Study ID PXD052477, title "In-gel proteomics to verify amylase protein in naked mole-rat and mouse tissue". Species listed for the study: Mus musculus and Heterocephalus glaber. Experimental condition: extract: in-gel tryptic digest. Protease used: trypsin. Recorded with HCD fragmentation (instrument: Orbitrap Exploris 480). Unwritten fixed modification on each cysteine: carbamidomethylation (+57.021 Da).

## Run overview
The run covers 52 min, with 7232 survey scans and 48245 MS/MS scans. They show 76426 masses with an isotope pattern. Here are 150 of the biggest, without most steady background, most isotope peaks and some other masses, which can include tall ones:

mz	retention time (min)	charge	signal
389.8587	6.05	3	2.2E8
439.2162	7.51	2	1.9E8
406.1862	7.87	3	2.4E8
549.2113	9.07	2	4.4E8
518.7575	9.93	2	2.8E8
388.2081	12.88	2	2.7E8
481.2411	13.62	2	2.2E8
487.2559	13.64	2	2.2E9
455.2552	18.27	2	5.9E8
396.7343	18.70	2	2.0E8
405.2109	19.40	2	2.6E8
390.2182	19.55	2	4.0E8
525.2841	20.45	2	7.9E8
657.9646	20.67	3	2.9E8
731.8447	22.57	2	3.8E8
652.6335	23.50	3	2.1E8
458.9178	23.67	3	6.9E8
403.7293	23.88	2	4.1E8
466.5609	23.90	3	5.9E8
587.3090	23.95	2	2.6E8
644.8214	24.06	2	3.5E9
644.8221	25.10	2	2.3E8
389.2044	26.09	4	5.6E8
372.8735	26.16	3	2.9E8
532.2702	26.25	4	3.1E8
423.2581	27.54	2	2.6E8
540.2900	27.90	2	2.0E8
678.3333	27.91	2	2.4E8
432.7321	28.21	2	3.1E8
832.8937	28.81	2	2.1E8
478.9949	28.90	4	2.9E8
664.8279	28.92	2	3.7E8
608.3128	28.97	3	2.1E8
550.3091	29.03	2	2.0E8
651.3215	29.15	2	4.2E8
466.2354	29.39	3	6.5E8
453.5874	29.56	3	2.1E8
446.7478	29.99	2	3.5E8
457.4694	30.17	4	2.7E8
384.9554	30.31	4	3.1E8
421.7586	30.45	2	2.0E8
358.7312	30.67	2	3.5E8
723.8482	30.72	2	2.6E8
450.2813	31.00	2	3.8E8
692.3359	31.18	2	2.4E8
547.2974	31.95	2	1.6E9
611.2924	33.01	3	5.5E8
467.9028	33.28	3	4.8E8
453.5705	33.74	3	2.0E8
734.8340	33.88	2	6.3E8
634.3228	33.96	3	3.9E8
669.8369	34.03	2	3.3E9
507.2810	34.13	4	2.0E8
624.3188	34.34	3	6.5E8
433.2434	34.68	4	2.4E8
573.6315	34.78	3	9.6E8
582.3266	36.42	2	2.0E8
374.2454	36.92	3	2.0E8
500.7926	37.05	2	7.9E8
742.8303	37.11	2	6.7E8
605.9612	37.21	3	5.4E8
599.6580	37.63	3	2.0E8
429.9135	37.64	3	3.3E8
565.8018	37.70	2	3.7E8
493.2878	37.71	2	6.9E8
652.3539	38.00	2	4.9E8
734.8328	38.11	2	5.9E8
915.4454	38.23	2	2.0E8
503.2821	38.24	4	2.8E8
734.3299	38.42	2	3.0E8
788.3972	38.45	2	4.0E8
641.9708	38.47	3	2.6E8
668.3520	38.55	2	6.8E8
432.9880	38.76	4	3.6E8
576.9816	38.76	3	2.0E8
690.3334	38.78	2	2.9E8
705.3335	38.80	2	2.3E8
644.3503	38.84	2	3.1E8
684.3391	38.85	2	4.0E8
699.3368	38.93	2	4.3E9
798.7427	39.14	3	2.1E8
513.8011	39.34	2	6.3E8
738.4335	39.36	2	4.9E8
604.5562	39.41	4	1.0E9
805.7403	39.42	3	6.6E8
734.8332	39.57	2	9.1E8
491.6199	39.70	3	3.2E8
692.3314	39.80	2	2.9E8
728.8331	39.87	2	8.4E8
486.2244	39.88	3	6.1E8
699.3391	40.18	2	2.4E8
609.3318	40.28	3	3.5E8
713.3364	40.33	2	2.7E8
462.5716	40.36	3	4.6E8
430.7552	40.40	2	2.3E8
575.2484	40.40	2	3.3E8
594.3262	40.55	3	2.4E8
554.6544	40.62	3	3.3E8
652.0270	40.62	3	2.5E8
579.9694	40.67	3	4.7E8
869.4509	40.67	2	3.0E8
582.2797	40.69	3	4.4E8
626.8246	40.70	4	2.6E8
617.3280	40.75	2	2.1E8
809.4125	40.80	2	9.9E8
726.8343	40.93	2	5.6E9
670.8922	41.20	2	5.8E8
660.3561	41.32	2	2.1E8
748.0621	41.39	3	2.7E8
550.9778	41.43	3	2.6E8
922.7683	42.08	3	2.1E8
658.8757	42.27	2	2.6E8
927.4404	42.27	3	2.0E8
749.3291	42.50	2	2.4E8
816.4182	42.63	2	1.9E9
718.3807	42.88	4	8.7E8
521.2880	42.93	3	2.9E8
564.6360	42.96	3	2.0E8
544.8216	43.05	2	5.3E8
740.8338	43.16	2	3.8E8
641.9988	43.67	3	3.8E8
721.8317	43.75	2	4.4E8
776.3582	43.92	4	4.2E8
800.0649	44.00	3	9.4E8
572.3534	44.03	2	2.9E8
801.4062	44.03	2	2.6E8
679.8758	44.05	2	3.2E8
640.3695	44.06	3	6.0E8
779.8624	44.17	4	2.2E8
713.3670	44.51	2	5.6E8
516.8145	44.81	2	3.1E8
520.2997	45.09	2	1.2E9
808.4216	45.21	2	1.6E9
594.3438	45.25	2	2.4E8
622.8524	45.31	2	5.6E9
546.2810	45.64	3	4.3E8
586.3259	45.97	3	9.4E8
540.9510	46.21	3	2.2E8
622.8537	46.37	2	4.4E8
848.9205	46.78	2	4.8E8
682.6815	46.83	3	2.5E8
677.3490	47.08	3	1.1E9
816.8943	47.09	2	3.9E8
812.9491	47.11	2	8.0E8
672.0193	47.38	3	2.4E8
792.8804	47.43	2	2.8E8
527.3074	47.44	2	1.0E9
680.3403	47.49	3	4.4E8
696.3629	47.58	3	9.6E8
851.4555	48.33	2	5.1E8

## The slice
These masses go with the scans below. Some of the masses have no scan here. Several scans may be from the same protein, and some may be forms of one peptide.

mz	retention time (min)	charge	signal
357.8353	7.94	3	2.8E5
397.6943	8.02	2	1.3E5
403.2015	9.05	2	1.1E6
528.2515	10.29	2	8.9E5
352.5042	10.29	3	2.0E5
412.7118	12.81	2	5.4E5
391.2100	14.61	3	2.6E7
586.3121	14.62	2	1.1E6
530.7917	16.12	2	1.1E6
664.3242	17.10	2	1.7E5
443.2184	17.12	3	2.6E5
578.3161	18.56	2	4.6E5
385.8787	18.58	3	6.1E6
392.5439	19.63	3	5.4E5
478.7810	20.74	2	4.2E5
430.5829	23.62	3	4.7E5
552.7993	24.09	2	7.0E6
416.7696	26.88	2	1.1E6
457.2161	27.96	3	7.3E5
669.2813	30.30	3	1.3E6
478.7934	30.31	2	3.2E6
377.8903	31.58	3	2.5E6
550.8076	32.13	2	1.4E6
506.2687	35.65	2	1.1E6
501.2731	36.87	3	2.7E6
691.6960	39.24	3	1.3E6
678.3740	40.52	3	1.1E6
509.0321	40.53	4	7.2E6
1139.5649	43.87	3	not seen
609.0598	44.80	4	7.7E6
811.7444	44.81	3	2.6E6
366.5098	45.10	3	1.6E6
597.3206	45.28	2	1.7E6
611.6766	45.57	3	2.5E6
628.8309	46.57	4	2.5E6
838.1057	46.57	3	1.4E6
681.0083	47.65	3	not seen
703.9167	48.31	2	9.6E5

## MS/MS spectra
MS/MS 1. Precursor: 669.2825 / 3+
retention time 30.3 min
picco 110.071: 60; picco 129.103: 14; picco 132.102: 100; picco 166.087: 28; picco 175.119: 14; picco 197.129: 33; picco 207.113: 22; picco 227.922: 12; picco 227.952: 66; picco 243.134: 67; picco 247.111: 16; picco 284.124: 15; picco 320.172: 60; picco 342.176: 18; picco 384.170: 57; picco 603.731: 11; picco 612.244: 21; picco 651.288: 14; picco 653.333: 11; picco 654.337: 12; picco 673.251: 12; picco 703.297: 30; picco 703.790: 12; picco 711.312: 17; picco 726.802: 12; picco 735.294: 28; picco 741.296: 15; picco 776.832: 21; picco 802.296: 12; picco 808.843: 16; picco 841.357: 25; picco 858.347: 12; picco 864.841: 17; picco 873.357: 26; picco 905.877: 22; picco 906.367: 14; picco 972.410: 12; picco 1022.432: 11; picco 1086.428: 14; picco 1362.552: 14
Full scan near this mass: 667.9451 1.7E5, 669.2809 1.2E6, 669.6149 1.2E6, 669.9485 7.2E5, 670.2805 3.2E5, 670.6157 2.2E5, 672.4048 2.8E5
Proposed sequence: VM[Oxidation]HPETM[Oxidation]NTSGHDFEEL
Confidence in the match: very high
Close rivals: none in contention
Annotation:
m/z 132.102: y1
m/z 247.111: b2
m/z 384.170: b3
m/z 711.312: b6
m/z 858.347: b7
m/z 735.294: b13^2
m/z 873.357: b15^2
m/z 243.134: y2-18
m/z 320.172: b3-64
m/z 864.841: b15-17^2
m/z 110.071: imm(H)

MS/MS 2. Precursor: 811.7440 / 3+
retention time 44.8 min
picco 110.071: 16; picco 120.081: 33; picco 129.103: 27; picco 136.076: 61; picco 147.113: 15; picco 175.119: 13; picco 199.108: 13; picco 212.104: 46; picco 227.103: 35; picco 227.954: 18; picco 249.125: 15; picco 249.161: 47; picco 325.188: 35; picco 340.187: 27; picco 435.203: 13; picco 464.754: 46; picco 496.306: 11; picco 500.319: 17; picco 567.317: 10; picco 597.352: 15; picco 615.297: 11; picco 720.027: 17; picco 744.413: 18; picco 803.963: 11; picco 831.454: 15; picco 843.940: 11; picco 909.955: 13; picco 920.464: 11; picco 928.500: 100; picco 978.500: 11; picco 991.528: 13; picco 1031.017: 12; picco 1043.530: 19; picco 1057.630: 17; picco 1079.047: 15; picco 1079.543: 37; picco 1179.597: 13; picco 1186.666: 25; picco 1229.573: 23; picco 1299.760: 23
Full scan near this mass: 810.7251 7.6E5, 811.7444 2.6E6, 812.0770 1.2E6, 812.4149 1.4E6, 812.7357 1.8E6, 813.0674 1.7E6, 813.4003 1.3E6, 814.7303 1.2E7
Proposed sequence: YLPELMAEKDSLDPSFTHALR
Confidence in the match: high
Close rivals: none in contention
Annotation:
m/z 175.119: y1
m/z 496.306: y4
m/z 597.352: y5
m/z 744.413: y6
m/z 831.454: y7
m/z 928.500: y8
m/z 464.754: y8^2
m/z 1043.530: y9
m/z 843.940: y15^2
m/z 1079.047: y19^2
m/z 909.955: b16-18^2
m/z 249.161: a2
m/z 199.108: int(PE-28)
m/z 227.103: int(PE)
m/z 249.125: int(FT)
m/z 340.187: int(LPE)
m/z 110.071: imm(H)
m/z 120.081: imm(F)
m/z 136.076: imm(Y)
m/z 1079.543: y19^2 isotope

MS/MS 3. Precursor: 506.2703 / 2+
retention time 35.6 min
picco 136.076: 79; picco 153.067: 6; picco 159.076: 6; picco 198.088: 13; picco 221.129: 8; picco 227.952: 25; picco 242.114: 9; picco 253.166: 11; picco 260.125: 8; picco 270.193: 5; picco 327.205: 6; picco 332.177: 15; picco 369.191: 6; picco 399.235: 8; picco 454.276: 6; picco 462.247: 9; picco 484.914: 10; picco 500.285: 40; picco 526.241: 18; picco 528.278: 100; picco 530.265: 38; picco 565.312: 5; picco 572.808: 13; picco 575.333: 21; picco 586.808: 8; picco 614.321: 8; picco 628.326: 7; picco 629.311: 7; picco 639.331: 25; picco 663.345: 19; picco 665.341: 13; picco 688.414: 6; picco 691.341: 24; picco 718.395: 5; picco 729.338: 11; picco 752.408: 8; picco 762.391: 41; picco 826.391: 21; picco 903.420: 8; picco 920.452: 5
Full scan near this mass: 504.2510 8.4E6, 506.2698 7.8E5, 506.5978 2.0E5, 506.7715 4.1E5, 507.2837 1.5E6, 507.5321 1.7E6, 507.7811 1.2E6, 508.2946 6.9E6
Proposed sequence: TGTILFM[Oxidation]GR
Confidence in the match: very high
Close rivals: none in contention
Annotation:
m/z 526.241: y4
m/z 639.331: y5
m/z 752.408: y6
m/z 159.076: b2
m/z 260.125: b3
m/z 462.247: y4-64
m/z 575.333: y5-64
m/z 688.414: y6-64
m/z 242.114: b3-18
m/z 762.391: b7-18

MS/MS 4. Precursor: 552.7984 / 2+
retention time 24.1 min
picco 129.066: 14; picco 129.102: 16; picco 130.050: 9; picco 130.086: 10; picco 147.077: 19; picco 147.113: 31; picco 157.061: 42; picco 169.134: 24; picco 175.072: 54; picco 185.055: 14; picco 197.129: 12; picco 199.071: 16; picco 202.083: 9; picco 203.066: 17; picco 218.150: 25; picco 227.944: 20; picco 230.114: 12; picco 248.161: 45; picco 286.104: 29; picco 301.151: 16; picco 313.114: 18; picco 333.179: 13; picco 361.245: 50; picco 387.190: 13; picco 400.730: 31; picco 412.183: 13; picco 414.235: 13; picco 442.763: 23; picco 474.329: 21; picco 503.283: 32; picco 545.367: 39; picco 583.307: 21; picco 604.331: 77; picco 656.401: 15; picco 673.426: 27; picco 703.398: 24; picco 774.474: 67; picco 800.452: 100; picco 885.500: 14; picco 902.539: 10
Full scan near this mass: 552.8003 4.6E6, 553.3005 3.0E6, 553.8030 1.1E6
Proposed sequence: DSQTQAILTK
Confidence in the match: very high
Close rivals: none in contention
Annotation:
m/z 147.113: y1
m/z 248.161: y2
m/z 361.245: y3
m/z 474.329: y4
m/z 545.367: y5
m/z 673.426: y6
m/z 774.474: y7
m/z 902.539: y8
m/z 203.066: b2
m/z 129.102: y1-18
m/z 130.086: y1-17
m/z 656.401: y6-17
m/z 885.500: y8-17
m/z 442.763: y8-18^2
m/z 185.055: b2-18
m/z 313.114: b3-18
m/z 175.072: a2
m/z 230.114: int(QT)
m/z 301.151: int(TQA)
m/z 414.235: int(TQAI)

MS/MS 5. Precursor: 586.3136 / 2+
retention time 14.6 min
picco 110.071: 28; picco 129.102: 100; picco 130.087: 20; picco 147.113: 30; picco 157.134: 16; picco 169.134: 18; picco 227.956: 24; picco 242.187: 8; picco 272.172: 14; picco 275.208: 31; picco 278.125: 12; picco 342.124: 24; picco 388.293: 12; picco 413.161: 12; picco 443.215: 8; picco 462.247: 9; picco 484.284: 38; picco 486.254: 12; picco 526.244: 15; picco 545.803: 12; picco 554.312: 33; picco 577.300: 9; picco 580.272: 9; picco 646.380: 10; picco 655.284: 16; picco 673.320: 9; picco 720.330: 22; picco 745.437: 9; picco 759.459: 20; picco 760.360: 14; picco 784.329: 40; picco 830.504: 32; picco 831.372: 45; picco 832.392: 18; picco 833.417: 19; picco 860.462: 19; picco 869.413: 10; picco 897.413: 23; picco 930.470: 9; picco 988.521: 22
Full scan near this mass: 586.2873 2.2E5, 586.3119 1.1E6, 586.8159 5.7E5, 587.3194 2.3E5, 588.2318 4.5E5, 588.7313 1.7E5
Proposed sequence: M[Oxidation]GHALEEIKK
Confidence in the match: very high
Close rivals: none in contention
Annotation:
m/z 147.113: y1
m/z 275.208: y2
m/z 388.293: y3
m/z 646.380: y5
m/z 759.459: y6
m/z 830.504: y7
m/z 484.284: y8^2
m/z 342.124: b3
m/z 413.161: b4
m/z 526.244: b5
m/z 655.284: b6
m/z 784.329: b7
m/z 897.413: b8
m/z 129.102: y1-18
m/z 130.087: y1-17
m/z 278.125: b3-64
m/z 462.247: b5-64
m/z 720.330: b7-64
m/z 833.417: b8-64
m/z 554.312: precursor-64^2
m/z 577.300: precursor-18^2
m/z 242.187: int(IK)
m/z 443.215: int(ALEE)
m/z 110.071: imm(H)

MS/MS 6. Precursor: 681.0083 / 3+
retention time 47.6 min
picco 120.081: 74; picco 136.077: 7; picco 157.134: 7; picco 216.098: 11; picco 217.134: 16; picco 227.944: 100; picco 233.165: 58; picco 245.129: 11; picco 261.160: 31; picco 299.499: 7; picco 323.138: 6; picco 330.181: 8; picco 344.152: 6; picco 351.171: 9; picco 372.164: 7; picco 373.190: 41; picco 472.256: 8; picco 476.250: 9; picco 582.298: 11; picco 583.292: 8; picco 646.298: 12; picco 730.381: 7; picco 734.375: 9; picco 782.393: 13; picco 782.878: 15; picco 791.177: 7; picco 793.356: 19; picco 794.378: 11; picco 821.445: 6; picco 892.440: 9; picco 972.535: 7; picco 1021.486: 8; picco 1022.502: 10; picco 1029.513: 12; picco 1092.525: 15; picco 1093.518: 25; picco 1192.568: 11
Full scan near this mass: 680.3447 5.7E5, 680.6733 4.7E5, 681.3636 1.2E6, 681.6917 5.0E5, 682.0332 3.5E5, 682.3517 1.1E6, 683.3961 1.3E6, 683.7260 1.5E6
Proposed sequence: not identified

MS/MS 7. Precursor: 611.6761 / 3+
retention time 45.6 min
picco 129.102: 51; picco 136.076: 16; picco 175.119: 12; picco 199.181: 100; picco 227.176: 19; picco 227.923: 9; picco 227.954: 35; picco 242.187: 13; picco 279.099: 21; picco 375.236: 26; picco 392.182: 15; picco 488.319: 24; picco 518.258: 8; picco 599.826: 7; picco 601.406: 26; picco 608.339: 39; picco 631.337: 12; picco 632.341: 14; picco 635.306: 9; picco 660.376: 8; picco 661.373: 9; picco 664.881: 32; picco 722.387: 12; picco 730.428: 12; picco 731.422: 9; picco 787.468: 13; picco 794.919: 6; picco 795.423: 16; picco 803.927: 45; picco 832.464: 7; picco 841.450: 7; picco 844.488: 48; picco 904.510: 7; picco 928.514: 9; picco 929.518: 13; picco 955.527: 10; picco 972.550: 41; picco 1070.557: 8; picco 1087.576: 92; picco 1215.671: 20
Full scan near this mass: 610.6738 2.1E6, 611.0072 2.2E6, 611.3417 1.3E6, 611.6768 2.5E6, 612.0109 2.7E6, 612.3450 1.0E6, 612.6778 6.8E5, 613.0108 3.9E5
Proposed sequence: LIYDLKDQGGELLSLR
Confidence in the match: very high
Close rivals: none in contention
Annotation:
m/z 175.119: y1
m/z 375.236: y3
m/z 488.319: y4
m/z 601.406: y5
m/z 787.468: y7
m/z 844.488: y8
m/z 972.550: y9
m/z 1087.576: y10
m/z 1215.671: y11
m/z 608.339: y11^2
m/z 664.881: y12^2
m/z 803.927: y14^2
m/z 227.176: b2
m/z 955.527: y9-17
m/z 1070.557: y10-17
m/z 599.826: y11-17^2
m/z 794.919: y14-18^2
m/z 199.181: a2
m/z 242.187: int(LK)
m/z 279.099: int(YD)
m/z 392.182: int(IYD)
m/z 136.076: imm(Y)

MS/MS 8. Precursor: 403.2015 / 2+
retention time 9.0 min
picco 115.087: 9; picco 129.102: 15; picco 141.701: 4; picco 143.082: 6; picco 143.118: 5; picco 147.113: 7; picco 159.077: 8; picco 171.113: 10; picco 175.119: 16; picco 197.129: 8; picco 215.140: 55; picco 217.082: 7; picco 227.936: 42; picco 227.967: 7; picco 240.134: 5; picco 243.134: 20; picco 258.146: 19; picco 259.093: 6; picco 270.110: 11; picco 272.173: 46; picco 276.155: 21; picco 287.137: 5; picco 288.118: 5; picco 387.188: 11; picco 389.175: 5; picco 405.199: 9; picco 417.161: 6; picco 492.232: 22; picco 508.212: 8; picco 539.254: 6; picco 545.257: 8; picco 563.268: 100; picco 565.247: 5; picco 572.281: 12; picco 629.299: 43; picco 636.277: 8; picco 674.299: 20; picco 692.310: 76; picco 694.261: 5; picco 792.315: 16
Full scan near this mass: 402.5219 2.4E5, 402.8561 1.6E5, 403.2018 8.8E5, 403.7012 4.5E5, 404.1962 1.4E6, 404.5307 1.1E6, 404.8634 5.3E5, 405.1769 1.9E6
Proposed sequence: LEASEEK
Confidence in the match: very high
Close rivals: none in contention
Annotation:
m/z 147.113: y1
m/z 276.155: y2
m/z 405.199: y3
m/z 492.232: y4
m/z 563.268: y5
m/z 692.310: y6
m/z 243.134: b2
m/z 129.102: y1-18
m/z 258.146: y2-18
m/z 387.188: y3-18
m/z 545.257: y5-18
m/z 674.299: y6-18
m/z 215.140: a2
m/z 159.077: int(AS)
m/z 217.082: int(SE)
m/z 259.093: int(EE)
m/z 270.110: int(EAS-18)
m/z 288.118: int(EAS)
m/z 417.161: int(EASE)

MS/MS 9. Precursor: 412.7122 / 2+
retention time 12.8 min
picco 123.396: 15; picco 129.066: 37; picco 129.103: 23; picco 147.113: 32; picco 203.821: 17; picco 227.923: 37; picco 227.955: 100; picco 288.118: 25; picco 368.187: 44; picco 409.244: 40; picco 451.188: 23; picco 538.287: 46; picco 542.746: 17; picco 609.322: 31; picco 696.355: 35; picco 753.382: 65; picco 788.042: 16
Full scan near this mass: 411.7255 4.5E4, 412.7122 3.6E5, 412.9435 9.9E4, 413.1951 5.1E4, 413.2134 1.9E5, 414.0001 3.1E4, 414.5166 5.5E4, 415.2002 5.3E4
Proposed sequence: AGSAEYVK
Confidence in the match: very high
Close rivals: none in contention
Annotation:
m/z 147.113: y1
m/z 409.244: y3
m/z 538.287: y4
m/z 609.322: y5
m/z 696.355: y6
m/z 753.382: y7
m/z 129.066: b2
m/z 129.103: y1-18
m/z 368.187: y7-18^2
m/z 288.118: int(SAE)

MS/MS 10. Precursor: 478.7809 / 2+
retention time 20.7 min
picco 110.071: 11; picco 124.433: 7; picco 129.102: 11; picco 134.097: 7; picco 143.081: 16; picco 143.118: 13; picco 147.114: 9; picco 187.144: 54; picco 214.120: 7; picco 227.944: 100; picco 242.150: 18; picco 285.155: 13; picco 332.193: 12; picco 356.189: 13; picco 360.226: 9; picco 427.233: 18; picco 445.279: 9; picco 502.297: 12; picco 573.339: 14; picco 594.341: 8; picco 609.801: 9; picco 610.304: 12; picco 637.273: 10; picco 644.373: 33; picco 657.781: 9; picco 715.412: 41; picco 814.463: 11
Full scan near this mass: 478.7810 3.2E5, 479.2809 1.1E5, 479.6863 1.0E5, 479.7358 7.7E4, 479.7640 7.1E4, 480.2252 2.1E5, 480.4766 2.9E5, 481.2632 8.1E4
Proposed sequence: AAVAAAAAAAAK
Confidence in the match: very high
Close rivals: none in contention
Annotation:
m/z 147.114: y1
m/z 360.226: y4
m/z 502.297: y6
m/z 573.339: y7
m/z 644.373: y8
m/z 715.412: y9
m/z 814.463: y10
m/z 143.081: b2
m/z 242.150: b3
m/z 129.102: y1-18
m/z 214.120: int(AAA)
m/z 285.155: int(AAAA)

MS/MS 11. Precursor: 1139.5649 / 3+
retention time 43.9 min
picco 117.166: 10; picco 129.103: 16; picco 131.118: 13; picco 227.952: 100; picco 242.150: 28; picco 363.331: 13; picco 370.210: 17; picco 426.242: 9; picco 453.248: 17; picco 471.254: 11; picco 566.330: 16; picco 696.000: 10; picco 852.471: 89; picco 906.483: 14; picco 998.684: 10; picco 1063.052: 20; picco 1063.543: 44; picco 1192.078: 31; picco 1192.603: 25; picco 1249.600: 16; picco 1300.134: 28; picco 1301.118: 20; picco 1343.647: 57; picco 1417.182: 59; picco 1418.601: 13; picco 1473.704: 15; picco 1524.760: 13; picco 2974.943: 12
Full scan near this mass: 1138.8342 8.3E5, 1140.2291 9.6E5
Proposed sequence: LQQTLFSTDEEPSEALVQNYRDPQPLNQR
Confidence in the match: high
Close rivals: none in contention
Annotation:
m/z 852.471: y7
m/z 906.483: y15^2
m/z 1063.052: y18^2
m/z 1192.078: y20^2
m/z 1249.600: y21^2
m/z 1300.134: y22^2
m/z 1343.647: y23^2
m/z 1417.182: y24^2
m/z 1473.704: y25^2
m/z 242.150: b2
m/z 370.210: b3
m/z 471.254: b4
m/z 453.248: b4-18
m/z 566.330: b5-18

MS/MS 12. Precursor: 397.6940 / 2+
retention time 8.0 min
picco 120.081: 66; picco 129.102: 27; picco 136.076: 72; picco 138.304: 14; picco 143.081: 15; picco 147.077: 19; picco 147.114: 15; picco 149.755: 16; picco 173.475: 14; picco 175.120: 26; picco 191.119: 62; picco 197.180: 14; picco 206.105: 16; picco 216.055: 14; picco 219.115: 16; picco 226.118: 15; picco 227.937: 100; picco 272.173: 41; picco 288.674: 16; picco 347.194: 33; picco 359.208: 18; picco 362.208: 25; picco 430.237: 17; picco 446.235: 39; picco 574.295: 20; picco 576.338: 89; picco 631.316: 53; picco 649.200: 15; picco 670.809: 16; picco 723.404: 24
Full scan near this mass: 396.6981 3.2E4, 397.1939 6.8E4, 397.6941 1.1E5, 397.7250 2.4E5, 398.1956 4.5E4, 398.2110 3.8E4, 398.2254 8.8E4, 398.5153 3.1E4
Proposed sequence: YGQSSPR
Confidence in the match: very high
Close rivals: none in contention
Annotation:
m/z 175.120: y1
m/z 272.173: y2
m/z 359.208: y3
m/z 446.235: y4
m/z 574.295: y5
m/z 631.316: y6
m/z 136.076: imm(Y)

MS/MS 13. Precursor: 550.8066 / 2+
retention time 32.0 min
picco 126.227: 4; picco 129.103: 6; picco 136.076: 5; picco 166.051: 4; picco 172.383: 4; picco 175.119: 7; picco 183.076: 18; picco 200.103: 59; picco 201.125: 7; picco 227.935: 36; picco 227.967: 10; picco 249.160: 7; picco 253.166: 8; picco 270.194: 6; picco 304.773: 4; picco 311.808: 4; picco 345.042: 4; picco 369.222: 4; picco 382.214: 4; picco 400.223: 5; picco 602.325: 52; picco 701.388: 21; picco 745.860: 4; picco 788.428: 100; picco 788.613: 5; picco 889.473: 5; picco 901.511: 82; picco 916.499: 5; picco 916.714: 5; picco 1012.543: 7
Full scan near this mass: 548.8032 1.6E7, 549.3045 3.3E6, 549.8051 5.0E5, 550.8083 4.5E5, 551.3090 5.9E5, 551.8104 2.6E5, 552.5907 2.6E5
Proposed sequence: AQISVGQLER
Confidence in the match: very high
Close rivals: none in contention
Annotation:
m/z 175.119: y1
m/z 602.325: y5
m/z 701.388: y6
m/z 788.428: y7
m/z 901.511: y8
m/z 200.103: b2
m/z 400.223: b4
m/z 1012.543: y9-17
m/z 183.076: b2-17
m/z 201.125: int(IS)

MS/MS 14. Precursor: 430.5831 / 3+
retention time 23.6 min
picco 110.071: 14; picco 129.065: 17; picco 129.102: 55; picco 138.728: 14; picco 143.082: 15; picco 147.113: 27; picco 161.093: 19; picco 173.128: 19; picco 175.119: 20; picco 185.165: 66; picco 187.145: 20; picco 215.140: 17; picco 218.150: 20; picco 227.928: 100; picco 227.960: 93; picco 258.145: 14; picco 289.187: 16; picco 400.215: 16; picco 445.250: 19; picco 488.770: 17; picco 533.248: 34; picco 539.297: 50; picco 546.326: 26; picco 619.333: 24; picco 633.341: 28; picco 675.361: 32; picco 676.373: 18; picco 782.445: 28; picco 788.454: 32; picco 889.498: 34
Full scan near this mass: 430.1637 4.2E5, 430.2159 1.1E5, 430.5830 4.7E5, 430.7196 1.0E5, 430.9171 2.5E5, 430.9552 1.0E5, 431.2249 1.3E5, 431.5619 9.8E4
Proposed sequence: IVTSTLEKEAAK
Confidence in the match: very high
Close rivals: none in contention
Annotation:
m/z 147.113: y1
m/z 218.150: y2
m/z 289.187: y3
m/z 546.326: y5
m/z 675.361: y6
m/z 788.454: y7
m/z 889.498: y8
m/z 445.250: y8^2
m/z 488.770: y9^2
m/z 539.297: y10^2
m/z 129.102: y1-18
m/z 400.215: y4-18
m/z 185.165: a2

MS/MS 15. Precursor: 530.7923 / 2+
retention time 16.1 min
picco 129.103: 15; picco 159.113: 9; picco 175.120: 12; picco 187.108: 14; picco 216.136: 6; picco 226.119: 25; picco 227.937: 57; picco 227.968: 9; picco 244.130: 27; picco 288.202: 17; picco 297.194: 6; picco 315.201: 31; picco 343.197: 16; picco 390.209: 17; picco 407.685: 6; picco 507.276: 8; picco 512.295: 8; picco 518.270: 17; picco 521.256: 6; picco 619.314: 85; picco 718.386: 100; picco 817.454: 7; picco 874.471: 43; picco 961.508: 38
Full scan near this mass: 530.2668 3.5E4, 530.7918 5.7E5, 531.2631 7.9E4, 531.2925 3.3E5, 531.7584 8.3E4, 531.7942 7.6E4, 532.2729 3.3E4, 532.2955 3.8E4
Proposed sequence: VSGVVTQGASR
Confidence in the match: very high
Close rivals: none in contention
Annotation:
m/z 175.120: y1
m/z 390.209: y4
m/z 518.270: y5
m/z 619.314: y6
m/z 718.386: y7
m/z 817.454: y8
m/z 874.471: y9
m/z 961.508: y10
m/z 187.108: b2
m/z 244.130: b3
m/z 343.197: b4
m/z 226.119: b3-18
m/z 159.113: a2
m/z 216.136: a3
m/z 315.201: a4

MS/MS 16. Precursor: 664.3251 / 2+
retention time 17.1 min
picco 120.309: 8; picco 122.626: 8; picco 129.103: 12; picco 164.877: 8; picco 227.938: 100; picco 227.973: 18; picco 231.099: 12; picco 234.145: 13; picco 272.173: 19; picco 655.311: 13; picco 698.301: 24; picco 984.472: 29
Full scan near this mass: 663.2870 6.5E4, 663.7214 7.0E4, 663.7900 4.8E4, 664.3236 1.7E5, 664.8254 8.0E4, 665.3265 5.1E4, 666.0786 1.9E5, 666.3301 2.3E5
Proposed sequence: ETLTGKYGEDSK
Confidence in the match: high
Close rivals: none in contention
Annotation:
m/z 234.145: y2
m/z 698.301: y6
m/z 984.472: y9
m/z 231.099: b2
m/z 129.103: y1-18
m/z 655.311: precursor-18^2

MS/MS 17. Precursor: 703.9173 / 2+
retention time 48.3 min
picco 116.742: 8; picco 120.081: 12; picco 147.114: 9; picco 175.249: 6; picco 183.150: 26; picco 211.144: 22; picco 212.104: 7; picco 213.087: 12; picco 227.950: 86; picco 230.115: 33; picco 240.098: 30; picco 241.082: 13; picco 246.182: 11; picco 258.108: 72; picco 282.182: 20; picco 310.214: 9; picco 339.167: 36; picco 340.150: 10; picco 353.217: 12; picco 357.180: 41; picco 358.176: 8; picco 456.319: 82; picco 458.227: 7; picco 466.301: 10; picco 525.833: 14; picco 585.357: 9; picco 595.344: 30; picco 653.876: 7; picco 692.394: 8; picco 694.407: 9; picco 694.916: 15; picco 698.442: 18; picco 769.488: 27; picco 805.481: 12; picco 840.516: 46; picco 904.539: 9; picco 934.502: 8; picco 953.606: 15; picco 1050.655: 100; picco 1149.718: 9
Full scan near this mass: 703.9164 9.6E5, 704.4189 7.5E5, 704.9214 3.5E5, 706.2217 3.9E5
Proposed sequence: QEVPLAALEPLVK
Confidence in the match: very high
Close rivals: none in contention
Annotation:
m/z 147.114: y1
m/z 246.182: y2
m/z 456.319: y4
m/z 585.357: y5
m/z 698.442: y6
m/z 769.488: y7
m/z 840.516: y8
m/z 953.606: y9
m/z 1050.655: y10
m/z 525.833: y10^2
m/z 1149.718: y11
m/z 258.108: b2
m/z 357.180: b3
m/z 240.098: b2-18
m/z 241.082: b2-17
m/z 339.167: b3-18
m/z 340.150: b3-17
m/z 934.502: b9-17
m/z 230.115: a2
m/z 694.916: precursor-18^2
m/z 183.150: int(PL-28)
m/z 211.144: int(PL)
m/z 282.182: int(PLA)
m/z 310.214: int(VPL)
m/z 353.217: int(PLAA)
m/z 466.301: int(PLAAL)
m/z 595.344: int(PLAALE)

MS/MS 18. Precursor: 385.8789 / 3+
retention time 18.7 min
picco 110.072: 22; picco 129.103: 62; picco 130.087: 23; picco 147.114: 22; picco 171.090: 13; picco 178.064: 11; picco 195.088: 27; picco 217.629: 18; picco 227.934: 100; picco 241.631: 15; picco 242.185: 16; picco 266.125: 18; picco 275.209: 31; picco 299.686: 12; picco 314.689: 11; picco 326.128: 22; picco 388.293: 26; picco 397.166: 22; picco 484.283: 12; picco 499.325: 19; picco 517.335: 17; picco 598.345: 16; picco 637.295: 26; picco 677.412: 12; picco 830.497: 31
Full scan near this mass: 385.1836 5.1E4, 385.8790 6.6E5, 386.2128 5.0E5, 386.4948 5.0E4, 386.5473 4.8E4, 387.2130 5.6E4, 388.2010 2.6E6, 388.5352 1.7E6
Relative to scan 5, this peptide measures about 16.00 Da lighter. The peaks in common include scan 5's y1, y2, y3, y7 and y8^2. Moved by the same mass: that scan's b3 to 326.128, b4 to 397.166.
Proposed sequence: MGHALEEIKK
Confidence in the match: very high
Close rivals: none in contention
Annotation:
m/z 147.114: y1
m/z 275.209: y2
m/z 388.293: y3
m/z 517.335: y4
m/z 830.497: y7
m/z 484.283: y8^2
m/z 326.128: b3
m/z 397.166: b4
m/z 129.103: y1-18
m/z 130.087: y1-17
m/z 499.325: y4-18
m/z 314.689: y5-18^2
m/z 195.088: int(GH)
m/z 242.185: int(IK)
m/z 266.125: int(GHA)
m/z 110.072: imm(H)

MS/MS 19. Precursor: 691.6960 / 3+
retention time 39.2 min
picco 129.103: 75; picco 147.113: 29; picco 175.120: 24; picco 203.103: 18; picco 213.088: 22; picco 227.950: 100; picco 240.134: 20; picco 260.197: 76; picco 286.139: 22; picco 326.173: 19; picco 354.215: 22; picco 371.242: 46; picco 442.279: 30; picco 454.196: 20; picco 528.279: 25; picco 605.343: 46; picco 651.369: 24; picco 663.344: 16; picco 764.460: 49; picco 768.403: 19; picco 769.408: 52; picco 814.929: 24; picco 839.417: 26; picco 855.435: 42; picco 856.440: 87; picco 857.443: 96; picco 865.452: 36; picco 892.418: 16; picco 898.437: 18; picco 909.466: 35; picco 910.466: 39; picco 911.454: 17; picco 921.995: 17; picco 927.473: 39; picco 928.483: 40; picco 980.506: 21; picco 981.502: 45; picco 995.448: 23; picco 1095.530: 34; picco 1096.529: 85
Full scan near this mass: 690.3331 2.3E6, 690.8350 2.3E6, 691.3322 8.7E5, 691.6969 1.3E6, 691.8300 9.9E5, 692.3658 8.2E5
Proposed sequence: ETLTGKYGEDSKLIYDLK
Confidence in the match: high
Close rivals: none in contention
Annotation:
m/z 147.113: y1
m/z 260.197: y2
m/z 651.369: y5
m/z 764.460: y6
m/z 814.929: y14^2
m/z 865.452: y15^2
m/z 921.995: y16^2
m/z 768.403: b14^2
m/z 129.103: y1-18
m/z 856.440: y15-18^2
m/z 213.088: b2-18
m/z 326.173: b3-18
m/z 898.437: b16-18^2
m/z 203.103: a2

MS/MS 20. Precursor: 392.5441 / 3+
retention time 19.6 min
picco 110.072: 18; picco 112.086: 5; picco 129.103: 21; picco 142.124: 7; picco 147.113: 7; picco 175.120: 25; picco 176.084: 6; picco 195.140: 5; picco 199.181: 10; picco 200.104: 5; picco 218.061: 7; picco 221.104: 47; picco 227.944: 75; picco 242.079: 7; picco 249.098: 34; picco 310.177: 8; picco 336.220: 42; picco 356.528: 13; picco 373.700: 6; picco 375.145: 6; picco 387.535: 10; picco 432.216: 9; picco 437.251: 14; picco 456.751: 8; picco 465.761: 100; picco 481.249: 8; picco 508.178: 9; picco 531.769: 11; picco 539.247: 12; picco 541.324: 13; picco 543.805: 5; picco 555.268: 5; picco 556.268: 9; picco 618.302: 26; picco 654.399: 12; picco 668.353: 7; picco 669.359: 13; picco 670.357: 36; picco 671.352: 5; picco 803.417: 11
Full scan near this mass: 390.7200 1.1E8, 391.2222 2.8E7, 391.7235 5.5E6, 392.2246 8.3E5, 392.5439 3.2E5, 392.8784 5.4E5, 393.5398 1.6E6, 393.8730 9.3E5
Proposed sequence: LTGTGKWEGAR
Confidence in the match: high
Close rivals: none in contention
Annotation:
m/z 175.120: y1
m/z 432.216: y4
m/z 618.302: y5
m/z 373.700: y6^2
m/z 803.417: y7
m/z 481.249: y9^2
m/z 531.769: y10^2
m/z 112.086: imm(R-17)

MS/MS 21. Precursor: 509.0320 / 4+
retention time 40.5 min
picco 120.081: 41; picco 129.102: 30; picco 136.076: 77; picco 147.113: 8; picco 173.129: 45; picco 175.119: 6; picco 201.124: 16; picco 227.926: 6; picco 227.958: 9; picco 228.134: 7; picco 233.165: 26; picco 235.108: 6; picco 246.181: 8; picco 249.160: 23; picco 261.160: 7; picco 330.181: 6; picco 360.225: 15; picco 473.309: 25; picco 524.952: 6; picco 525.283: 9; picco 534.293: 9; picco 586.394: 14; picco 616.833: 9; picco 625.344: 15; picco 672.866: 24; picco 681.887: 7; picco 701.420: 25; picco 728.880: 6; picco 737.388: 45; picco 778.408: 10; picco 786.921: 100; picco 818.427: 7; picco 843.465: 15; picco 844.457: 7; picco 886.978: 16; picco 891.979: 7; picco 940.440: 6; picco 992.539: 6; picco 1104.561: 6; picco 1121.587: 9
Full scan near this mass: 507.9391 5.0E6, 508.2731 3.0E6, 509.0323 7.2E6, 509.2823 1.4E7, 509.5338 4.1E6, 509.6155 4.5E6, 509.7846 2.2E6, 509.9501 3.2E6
Proposed sequence: IFSIVEQRLEASEEKVR
Confidence in the match: high
Close rivals: none in contention
Annotation:
m/z 175.119: y1
m/z 672.866: y11^2
m/z 737.388: y12^2
m/z 786.921: y13^2
m/z 524.952: y13^3
m/z 843.465: y14^2
m/z 886.978: y15^2
m/z 261.160: b2
m/z 728.880: y12-17^2
m/z 778.408: y13-17^2
m/z 330.181: b3-18
m/z 233.165: a2
m/z 173.129: int(SI-28)
m/z 201.124: int(SI)
m/z 235.108: int(FS)
m/z 120.081: imm(F)
m/z 525.283: y13^3 isotope
Probable second peptide in the scan: YLKEYQDLLNVK, charge 3, m/z 509.28; its peaks: y1 147.113, y2 246.181, y3 360.225, y4 473.309, b4 534.293, y5 586.394, y6 701.420, b7 940.440, y8 992.539, y9 1121.587

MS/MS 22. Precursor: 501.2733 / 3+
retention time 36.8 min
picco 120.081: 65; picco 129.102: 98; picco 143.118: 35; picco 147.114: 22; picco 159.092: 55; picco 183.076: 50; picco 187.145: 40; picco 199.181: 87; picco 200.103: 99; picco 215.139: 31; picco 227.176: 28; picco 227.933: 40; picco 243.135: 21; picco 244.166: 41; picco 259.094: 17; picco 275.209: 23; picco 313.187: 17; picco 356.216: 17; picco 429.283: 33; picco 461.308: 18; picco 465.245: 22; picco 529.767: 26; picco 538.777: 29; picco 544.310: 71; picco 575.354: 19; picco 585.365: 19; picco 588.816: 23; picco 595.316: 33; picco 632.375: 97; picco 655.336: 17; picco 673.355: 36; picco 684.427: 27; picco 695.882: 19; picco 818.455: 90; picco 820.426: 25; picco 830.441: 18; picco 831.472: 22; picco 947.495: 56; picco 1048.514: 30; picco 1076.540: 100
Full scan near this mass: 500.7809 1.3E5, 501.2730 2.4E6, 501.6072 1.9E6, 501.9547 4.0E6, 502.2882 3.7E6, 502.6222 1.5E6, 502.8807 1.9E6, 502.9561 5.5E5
Proposed sequence: AQLIEEWGNSVKK
Confidence in the match: very high
Close rivals: none in contention
Annotation:
m/z 147.114: y1
m/z 275.209: y2
m/z 461.308: y4
m/z 575.354: y5
m/z 632.375: y6
m/z 818.455: y7
m/z 947.495: y8
m/z 1076.540: y9
m/z 538.777: y9^2
m/z 595.316: y10^2
m/z 200.103: b2
m/z 313.187: b3
m/z 129.102: y1-18
m/z 465.245: y8-18^2
m/z 529.767: y9-18^2
m/z 183.076: b2-17
m/z 199.181: int(LI-28)
m/z 215.139: int(IE-28)
m/z 227.176: int(LI)
m/z 243.135: int(IE)
m/z 259.094: int(EE)
m/z 356.216: int(LIE)
m/z 159.092: imm(W)

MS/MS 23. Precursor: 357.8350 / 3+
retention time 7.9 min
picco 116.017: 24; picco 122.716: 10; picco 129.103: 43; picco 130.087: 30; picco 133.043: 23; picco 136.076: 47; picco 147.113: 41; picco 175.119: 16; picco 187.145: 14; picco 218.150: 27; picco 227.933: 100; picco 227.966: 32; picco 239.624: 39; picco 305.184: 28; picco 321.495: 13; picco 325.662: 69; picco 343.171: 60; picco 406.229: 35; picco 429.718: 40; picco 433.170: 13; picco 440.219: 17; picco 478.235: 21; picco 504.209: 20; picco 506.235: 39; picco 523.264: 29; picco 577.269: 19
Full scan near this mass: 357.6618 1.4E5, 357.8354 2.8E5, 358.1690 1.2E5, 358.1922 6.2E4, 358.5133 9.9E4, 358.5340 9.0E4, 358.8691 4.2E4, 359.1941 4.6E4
Proposed sequence: ARDYCTSAK
Confidence in the match: very high
Close rivals: none in contention
Annotation:
m/z 147.113: y1
m/z 218.150: y2
m/z 305.184: y3
m/z 406.229: y4
m/z 343.171: b3
m/z 506.235: b4
m/z 129.103: y1-18
m/z 130.087: y1-17
m/z 133.043: imm(C(cam))
m/z 136.076: imm(Y)

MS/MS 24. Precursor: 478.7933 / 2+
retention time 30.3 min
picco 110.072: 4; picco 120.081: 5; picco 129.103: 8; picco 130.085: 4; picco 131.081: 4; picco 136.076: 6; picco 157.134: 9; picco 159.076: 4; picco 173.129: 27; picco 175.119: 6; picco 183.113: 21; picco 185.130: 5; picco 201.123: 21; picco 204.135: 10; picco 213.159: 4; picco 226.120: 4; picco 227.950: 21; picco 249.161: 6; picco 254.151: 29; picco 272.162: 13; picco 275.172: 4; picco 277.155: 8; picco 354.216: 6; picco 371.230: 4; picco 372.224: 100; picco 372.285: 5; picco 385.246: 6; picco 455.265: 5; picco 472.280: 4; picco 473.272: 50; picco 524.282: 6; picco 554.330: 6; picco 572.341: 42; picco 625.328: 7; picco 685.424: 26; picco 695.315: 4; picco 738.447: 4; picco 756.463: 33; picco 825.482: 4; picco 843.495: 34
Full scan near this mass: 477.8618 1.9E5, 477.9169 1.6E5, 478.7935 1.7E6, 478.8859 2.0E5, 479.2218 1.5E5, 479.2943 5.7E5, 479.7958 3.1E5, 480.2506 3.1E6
Proposed sequence: LSALVTPAGK
Confidence in the match: very high
Close rivals: none in contention
Annotation:
m/z 204.135: y2
m/z 275.172: y3
m/z 372.224: y4
m/z 473.272: y5
m/z 572.341: y6
m/z 685.424: y7
m/z 756.463: y8
m/z 843.495: y9
m/z 201.123: b2
m/z 272.162: b3
m/z 385.246: b4
m/z 129.103: y1-18
m/z 130.085: y1-17
m/z 354.216: y4-18
m/z 455.265: y5-18
m/z 554.330: y6-18
m/z 738.447: y8-18
m/z 825.482: y9-18
m/z 183.113: b2-18
m/z 254.151: b3-18
m/z 173.129: a2
m/z 131.081: int(SA-28)
m/z 157.134: int(AL-28)
m/z 159.076: int(SA)
m/z 185.130: int(AL)
m/z 213.159: int(LV)
m/z 226.120: int(PAG)
m/z 371.230: int(SALV)

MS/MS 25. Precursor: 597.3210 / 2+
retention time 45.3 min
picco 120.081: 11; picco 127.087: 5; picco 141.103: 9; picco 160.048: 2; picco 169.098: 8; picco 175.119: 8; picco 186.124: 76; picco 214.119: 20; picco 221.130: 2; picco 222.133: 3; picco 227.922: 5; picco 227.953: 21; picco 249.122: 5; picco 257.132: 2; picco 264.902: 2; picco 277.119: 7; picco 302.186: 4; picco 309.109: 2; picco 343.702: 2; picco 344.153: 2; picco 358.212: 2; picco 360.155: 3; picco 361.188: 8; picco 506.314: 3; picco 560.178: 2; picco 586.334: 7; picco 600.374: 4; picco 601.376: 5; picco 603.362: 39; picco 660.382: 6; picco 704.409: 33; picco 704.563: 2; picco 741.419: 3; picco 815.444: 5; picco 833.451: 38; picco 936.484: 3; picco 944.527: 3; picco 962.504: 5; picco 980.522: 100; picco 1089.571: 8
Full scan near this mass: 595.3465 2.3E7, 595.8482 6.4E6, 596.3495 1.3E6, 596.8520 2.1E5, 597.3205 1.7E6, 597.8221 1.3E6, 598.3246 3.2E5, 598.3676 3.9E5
Proposed sequence: NVFETPFLAR
Confidence in the match: very high
Close rivals: none in contention
Annotation:
m/z 175.119: y1
m/z 506.314: y4
m/z 603.362: y5
m/z 302.186: y5^2
m/z 704.409: y6
m/z 833.451: y7
m/z 980.522: y8
m/z 214.119: b2
m/z 361.188: b3
m/z 586.334: y5-17
m/z 343.702: y6-18^2
m/z 815.444: y7-18
m/z 962.504: y8-18
m/z 186.124: a2
m/z 249.122: int(FE-28)
m/z 277.119: int(FE)
m/z 358.212: int(PFL)
m/z 120.081: imm(F)

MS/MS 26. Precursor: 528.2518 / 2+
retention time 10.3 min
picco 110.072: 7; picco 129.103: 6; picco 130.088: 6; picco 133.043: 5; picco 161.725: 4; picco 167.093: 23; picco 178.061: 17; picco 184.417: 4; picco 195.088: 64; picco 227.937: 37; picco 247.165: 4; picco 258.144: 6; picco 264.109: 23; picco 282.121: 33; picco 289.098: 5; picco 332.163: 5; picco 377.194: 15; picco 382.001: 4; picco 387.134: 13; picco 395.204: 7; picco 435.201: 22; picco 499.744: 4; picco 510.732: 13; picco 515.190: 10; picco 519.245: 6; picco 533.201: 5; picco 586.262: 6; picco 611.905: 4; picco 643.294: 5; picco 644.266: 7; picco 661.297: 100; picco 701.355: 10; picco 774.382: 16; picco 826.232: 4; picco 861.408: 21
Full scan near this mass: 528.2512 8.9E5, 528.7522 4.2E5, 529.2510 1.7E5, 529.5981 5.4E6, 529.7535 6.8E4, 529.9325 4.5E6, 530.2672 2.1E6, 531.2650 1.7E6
Proposed sequence: GHSIPECQK
Confidence in the match: very high
Close rivals: none in contention
Annotation:
m/z 435.201: y3
m/z 661.297: y5
m/z 774.382: y6
m/z 861.408: y7
m/z 499.744: y8^2
m/z 195.088: b2
m/z 282.121: b3
m/z 395.204: b4
m/z 129.103: y1-18
m/z 130.088: y1-17
m/z 258.144: y2-17
m/z 643.294: y5-18
m/z 644.266: y5-17
m/z 264.109: b3-18
m/z 377.194: b4-18
m/z 167.093: a2
m/z 519.245: precursor-18^2
m/z 289.098: int(CQ)
m/z 387.134: int(PEC)
m/z 515.190: int(PECQ)
m/z 110.072: imm(H)
m/z 133.043: imm(C(cam))

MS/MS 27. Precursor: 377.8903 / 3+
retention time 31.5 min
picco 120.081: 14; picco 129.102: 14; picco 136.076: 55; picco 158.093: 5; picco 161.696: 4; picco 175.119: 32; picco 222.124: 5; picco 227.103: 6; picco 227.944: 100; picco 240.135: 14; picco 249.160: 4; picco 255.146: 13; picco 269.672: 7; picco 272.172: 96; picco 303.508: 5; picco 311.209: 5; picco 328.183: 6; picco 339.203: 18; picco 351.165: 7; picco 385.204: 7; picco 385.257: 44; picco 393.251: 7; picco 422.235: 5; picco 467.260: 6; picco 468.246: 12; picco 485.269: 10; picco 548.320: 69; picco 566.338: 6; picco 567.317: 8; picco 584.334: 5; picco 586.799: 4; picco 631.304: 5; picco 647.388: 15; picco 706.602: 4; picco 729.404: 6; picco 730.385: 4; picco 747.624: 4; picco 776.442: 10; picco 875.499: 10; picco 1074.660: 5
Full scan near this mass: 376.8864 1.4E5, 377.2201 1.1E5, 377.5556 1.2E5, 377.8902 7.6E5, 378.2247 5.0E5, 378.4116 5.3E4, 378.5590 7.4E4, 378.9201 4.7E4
Proposed sequence: QKVEVYLPR
Confidence in the match: very high
Close rivals: none in contention
Annotation:
m/z 175.119: y1
m/z 272.172: y2
m/z 385.257: y3
m/z 548.320: y4
m/z 647.388: y5
m/z 875.499: y7
m/z 485.269: b4
m/z 158.093: y1-17
m/z 255.146: y2-17
m/z 240.135: b2-17
m/z 120.081: b2-18^2
m/z 339.203: b3-17
m/z 467.260: b4-18
m/z 468.246: b4-17
m/z 567.317: b5-17
m/z 730.385: b6-17
m/z 422.235: b7-17^2
m/z 136.076: imm(Y)

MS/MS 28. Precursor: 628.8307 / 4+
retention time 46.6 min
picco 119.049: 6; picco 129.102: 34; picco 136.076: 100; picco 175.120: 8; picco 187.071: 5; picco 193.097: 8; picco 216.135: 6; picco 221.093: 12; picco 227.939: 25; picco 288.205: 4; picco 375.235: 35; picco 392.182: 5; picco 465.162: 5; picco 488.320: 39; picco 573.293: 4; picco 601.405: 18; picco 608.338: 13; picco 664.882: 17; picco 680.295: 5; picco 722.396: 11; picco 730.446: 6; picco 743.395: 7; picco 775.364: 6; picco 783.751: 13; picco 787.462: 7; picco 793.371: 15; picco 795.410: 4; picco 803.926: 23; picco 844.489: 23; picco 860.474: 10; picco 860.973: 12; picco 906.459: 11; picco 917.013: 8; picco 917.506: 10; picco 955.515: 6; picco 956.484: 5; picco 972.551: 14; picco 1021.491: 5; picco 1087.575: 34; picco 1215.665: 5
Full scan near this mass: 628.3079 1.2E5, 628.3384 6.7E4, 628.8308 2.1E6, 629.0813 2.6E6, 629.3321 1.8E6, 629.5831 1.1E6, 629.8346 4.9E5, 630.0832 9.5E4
Against scan 7, the neutral mass is about 679.29 Da heavier. Shared peaks include scan 7's y7, y8, y9, y10, y11, y11^2, y12^2 and y14^2. Moved by the same mass: that scan's b2 to 906.459 (b8 here).
Proposed sequence: YGEDSKLIYDLKDQGGELLSLR
Confidence in the match: very high
Close rivals: none in contention
Annotation:
m/z 175.120: y1
m/z 288.205: y2
m/z 375.235: y3
m/z 488.320: y4
m/z 601.405: y5
m/z 730.446: y6
m/z 787.462: y7
m/z 844.489: y8
m/z 972.551: y9
m/z 1087.575: y10
m/z 1215.665: y11
m/z 608.338: y11^2
m/z 664.882: y12^2
m/z 722.396: y13^2
m/z 803.926: y14^2
m/z 860.474: y15^2
m/z 917.013: y16^2
m/z 783.751: y21^3
m/z 221.093: b2
m/z 465.162: b4
m/z 680.295: b6
m/z 793.371: b7
m/z 906.459: b8
m/z 955.515: y9-17
m/z 795.410: y14-17^2
m/z 775.364: b7-18
m/z 193.097: a2
m/z 187.071: int(GE)
m/z 216.135: int(SK)
m/z 392.182: int(IYD)
m/z 136.076: imm(Y)
m/z 860.973: y15^2 isotope

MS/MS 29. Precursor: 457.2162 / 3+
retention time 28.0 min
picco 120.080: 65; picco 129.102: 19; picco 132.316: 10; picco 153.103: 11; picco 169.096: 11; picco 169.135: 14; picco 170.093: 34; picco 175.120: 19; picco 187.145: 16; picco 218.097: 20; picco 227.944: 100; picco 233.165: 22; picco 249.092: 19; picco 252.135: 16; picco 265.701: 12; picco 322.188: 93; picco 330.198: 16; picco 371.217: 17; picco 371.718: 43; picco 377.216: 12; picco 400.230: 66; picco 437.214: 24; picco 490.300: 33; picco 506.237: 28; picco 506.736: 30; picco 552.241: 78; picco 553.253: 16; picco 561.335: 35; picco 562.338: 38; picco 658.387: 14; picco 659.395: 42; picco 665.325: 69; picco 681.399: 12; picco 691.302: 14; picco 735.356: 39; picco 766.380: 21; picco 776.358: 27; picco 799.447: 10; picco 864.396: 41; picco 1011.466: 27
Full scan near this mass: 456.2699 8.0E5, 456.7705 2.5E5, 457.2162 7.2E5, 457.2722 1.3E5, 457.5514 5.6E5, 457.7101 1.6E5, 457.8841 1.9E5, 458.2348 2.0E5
Proposed sequence: none found

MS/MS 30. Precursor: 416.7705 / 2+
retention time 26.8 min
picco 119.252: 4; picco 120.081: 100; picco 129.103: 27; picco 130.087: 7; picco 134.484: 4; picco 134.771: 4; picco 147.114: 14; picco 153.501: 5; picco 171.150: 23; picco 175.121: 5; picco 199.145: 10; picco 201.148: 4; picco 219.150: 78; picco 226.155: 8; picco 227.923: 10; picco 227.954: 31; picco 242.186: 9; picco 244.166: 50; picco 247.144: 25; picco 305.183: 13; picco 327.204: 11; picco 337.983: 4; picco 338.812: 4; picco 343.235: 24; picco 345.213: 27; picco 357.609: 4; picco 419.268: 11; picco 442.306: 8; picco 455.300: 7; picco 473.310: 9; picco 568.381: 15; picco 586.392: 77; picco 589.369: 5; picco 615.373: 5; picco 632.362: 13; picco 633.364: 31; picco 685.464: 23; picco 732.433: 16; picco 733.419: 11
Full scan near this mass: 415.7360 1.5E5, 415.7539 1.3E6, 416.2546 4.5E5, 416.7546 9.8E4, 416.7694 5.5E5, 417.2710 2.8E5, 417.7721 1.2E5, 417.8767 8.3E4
Proposed sequence: FVLKTPK
Confidence in the match: very high
Close rivals: none in contention
Annotation:
m/z 147.114: y1
m/z 244.166: y2
m/z 345.213: y3
m/z 473.310: y4
m/z 586.392: y5
m/z 685.464: y6
m/z 343.235: y6^2
m/z 247.144: b2
m/z 589.369: b5
m/z 129.103: y1-18
m/z 130.087: y1-17
m/z 226.155: y2-18
m/z 327.204: y3-18
m/z 455.300: y4-18
m/z 568.381: y5-18
m/z 219.150: a2
m/z 242.186: int(LK)
m/z 442.306: int(VLKT)
m/z 120.081: imm(F)

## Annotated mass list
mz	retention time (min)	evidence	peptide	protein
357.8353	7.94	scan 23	ARDYCTSAK	Gps1
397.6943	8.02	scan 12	YGQSSPR	Nav1
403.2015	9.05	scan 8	LEASEEK	Hars1
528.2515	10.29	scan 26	GHSIPECQK	Citrate synthase (A0AAX6RL62)
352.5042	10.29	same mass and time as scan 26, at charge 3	GHSIPECQK	Citrate synthase (A0AAX6RL62)
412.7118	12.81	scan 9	AGSAEYVK	Mfge8
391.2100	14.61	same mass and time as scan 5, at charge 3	M[Oxidation]GHALEEIKK	Khdrbs3
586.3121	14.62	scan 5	M[Oxidation]GHALEEIKK	Khdrbs3
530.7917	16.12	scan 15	VSGVVTQGASR	Mfge8
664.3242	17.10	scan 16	ETLTGKYGEDSK	Hars1
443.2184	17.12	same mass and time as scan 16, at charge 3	ETLTGKYGEDSK	Hars1
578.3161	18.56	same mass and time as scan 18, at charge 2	MGHALEEIKK	Khdrbs3
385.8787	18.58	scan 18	MGHALEEIKK	Khdrbs3
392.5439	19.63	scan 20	LTGTGKWEGAR	Fmo1
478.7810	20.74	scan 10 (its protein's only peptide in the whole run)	AAVAAAAAAAAK	RPL14 (rests on one peptide)
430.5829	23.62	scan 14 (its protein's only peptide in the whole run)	IVTSTLEKEAAK	EHHADH (rests on one peptide)
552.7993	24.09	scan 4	DSQTQAILTK	Gps1
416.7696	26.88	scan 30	FVLKTPK	Hars1
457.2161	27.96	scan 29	no label	-
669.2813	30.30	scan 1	VM[Oxidation]HPETM[Oxidation]NTSGHDFEEL	Serpini1
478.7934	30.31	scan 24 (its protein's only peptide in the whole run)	LSALVTPAGK	Lamp5 (rests on one peptide)
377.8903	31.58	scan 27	QKVEVYLPR	Serpini1
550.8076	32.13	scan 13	AQISVGQLER	Ca14
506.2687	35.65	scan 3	TGTILFM[Oxidation]GR	Serpini1
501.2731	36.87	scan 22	AQLIEEWGNSVKK	Serpini1
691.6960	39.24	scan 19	ETLTGKYGEDSKLIYDLK	Hars1
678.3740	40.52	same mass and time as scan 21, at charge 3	IFSIVEQRLEASEEKVR	Hars1
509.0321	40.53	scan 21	IFSIVEQRLEASEEKVR	Hars1
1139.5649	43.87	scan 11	LQQTLFSTDEEPSEALVQNYRDPQPLNQR	Ca14
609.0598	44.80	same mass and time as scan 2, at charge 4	YLPELMAEKDSLDPSFTHALR	Khdrbs3
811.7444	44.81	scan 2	YLPELMAEKDSLDPSFTHALR	Khdrbs3
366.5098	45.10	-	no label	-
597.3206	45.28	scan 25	NVFETPFLAR	Mfge8
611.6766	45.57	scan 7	LIYDLKDQGGELLSLR	Hars1
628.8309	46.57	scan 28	YGEDSKLIYDLKDQGGELLSLR	Hars1
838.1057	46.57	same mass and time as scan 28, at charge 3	YGEDSKLIYDLKDQGGELLSLR	Hars1
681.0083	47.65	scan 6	no label	-
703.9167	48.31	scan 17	QEVPLAALEPLVK	Serpini1

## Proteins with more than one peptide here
- Scans 1, 3, 17, 22 and 27: 5 peptides of Neuroserpin (Serpini1, G5AMJ5, Heterocephalus glaber). These scans cover residues 260-294 and 385-410 of its 410 residues.
- Scans 2, 5 and 18: 2 peptides of KH domain-containing, RNA-binding, signal transduction-associated protein 3 (Khdrbs3, Q9R226, Mus musculus). These scans cover residues 5-25 and 144-153 of its 346 residues.
- Scans 4 and 23: 2 peptides of COP9 signalosome complex subunit 1 (Gps1, Q99LD4, Mus musculus). These scans cover residues 168-176 and 219-228 of its 471 residues.
- Scans 7, 8, 16, 19, 21, 28 and 30: 7 peptides of Histidine--tRNA ligase, cytoplasmic (Hars1, Q61035, Mus musculus). These scans cover residues 54-60, 101-128 and 389-405 of its 509 residues.
- Scans 9, 15 and 25: 3 peptides of Lactadherin isoform X1 (Mfge8, A0AAX6TF29, Heterocephalus glaber). These scans cover residues 180-198 and 402-411 of its 433 residues.
- Scans 11 and 13: 2 peptides of carbonic anhydrase (Ca14, G5BH32, Heterocephalus glaber). These scans cover residues 234-272 of its 337 residues.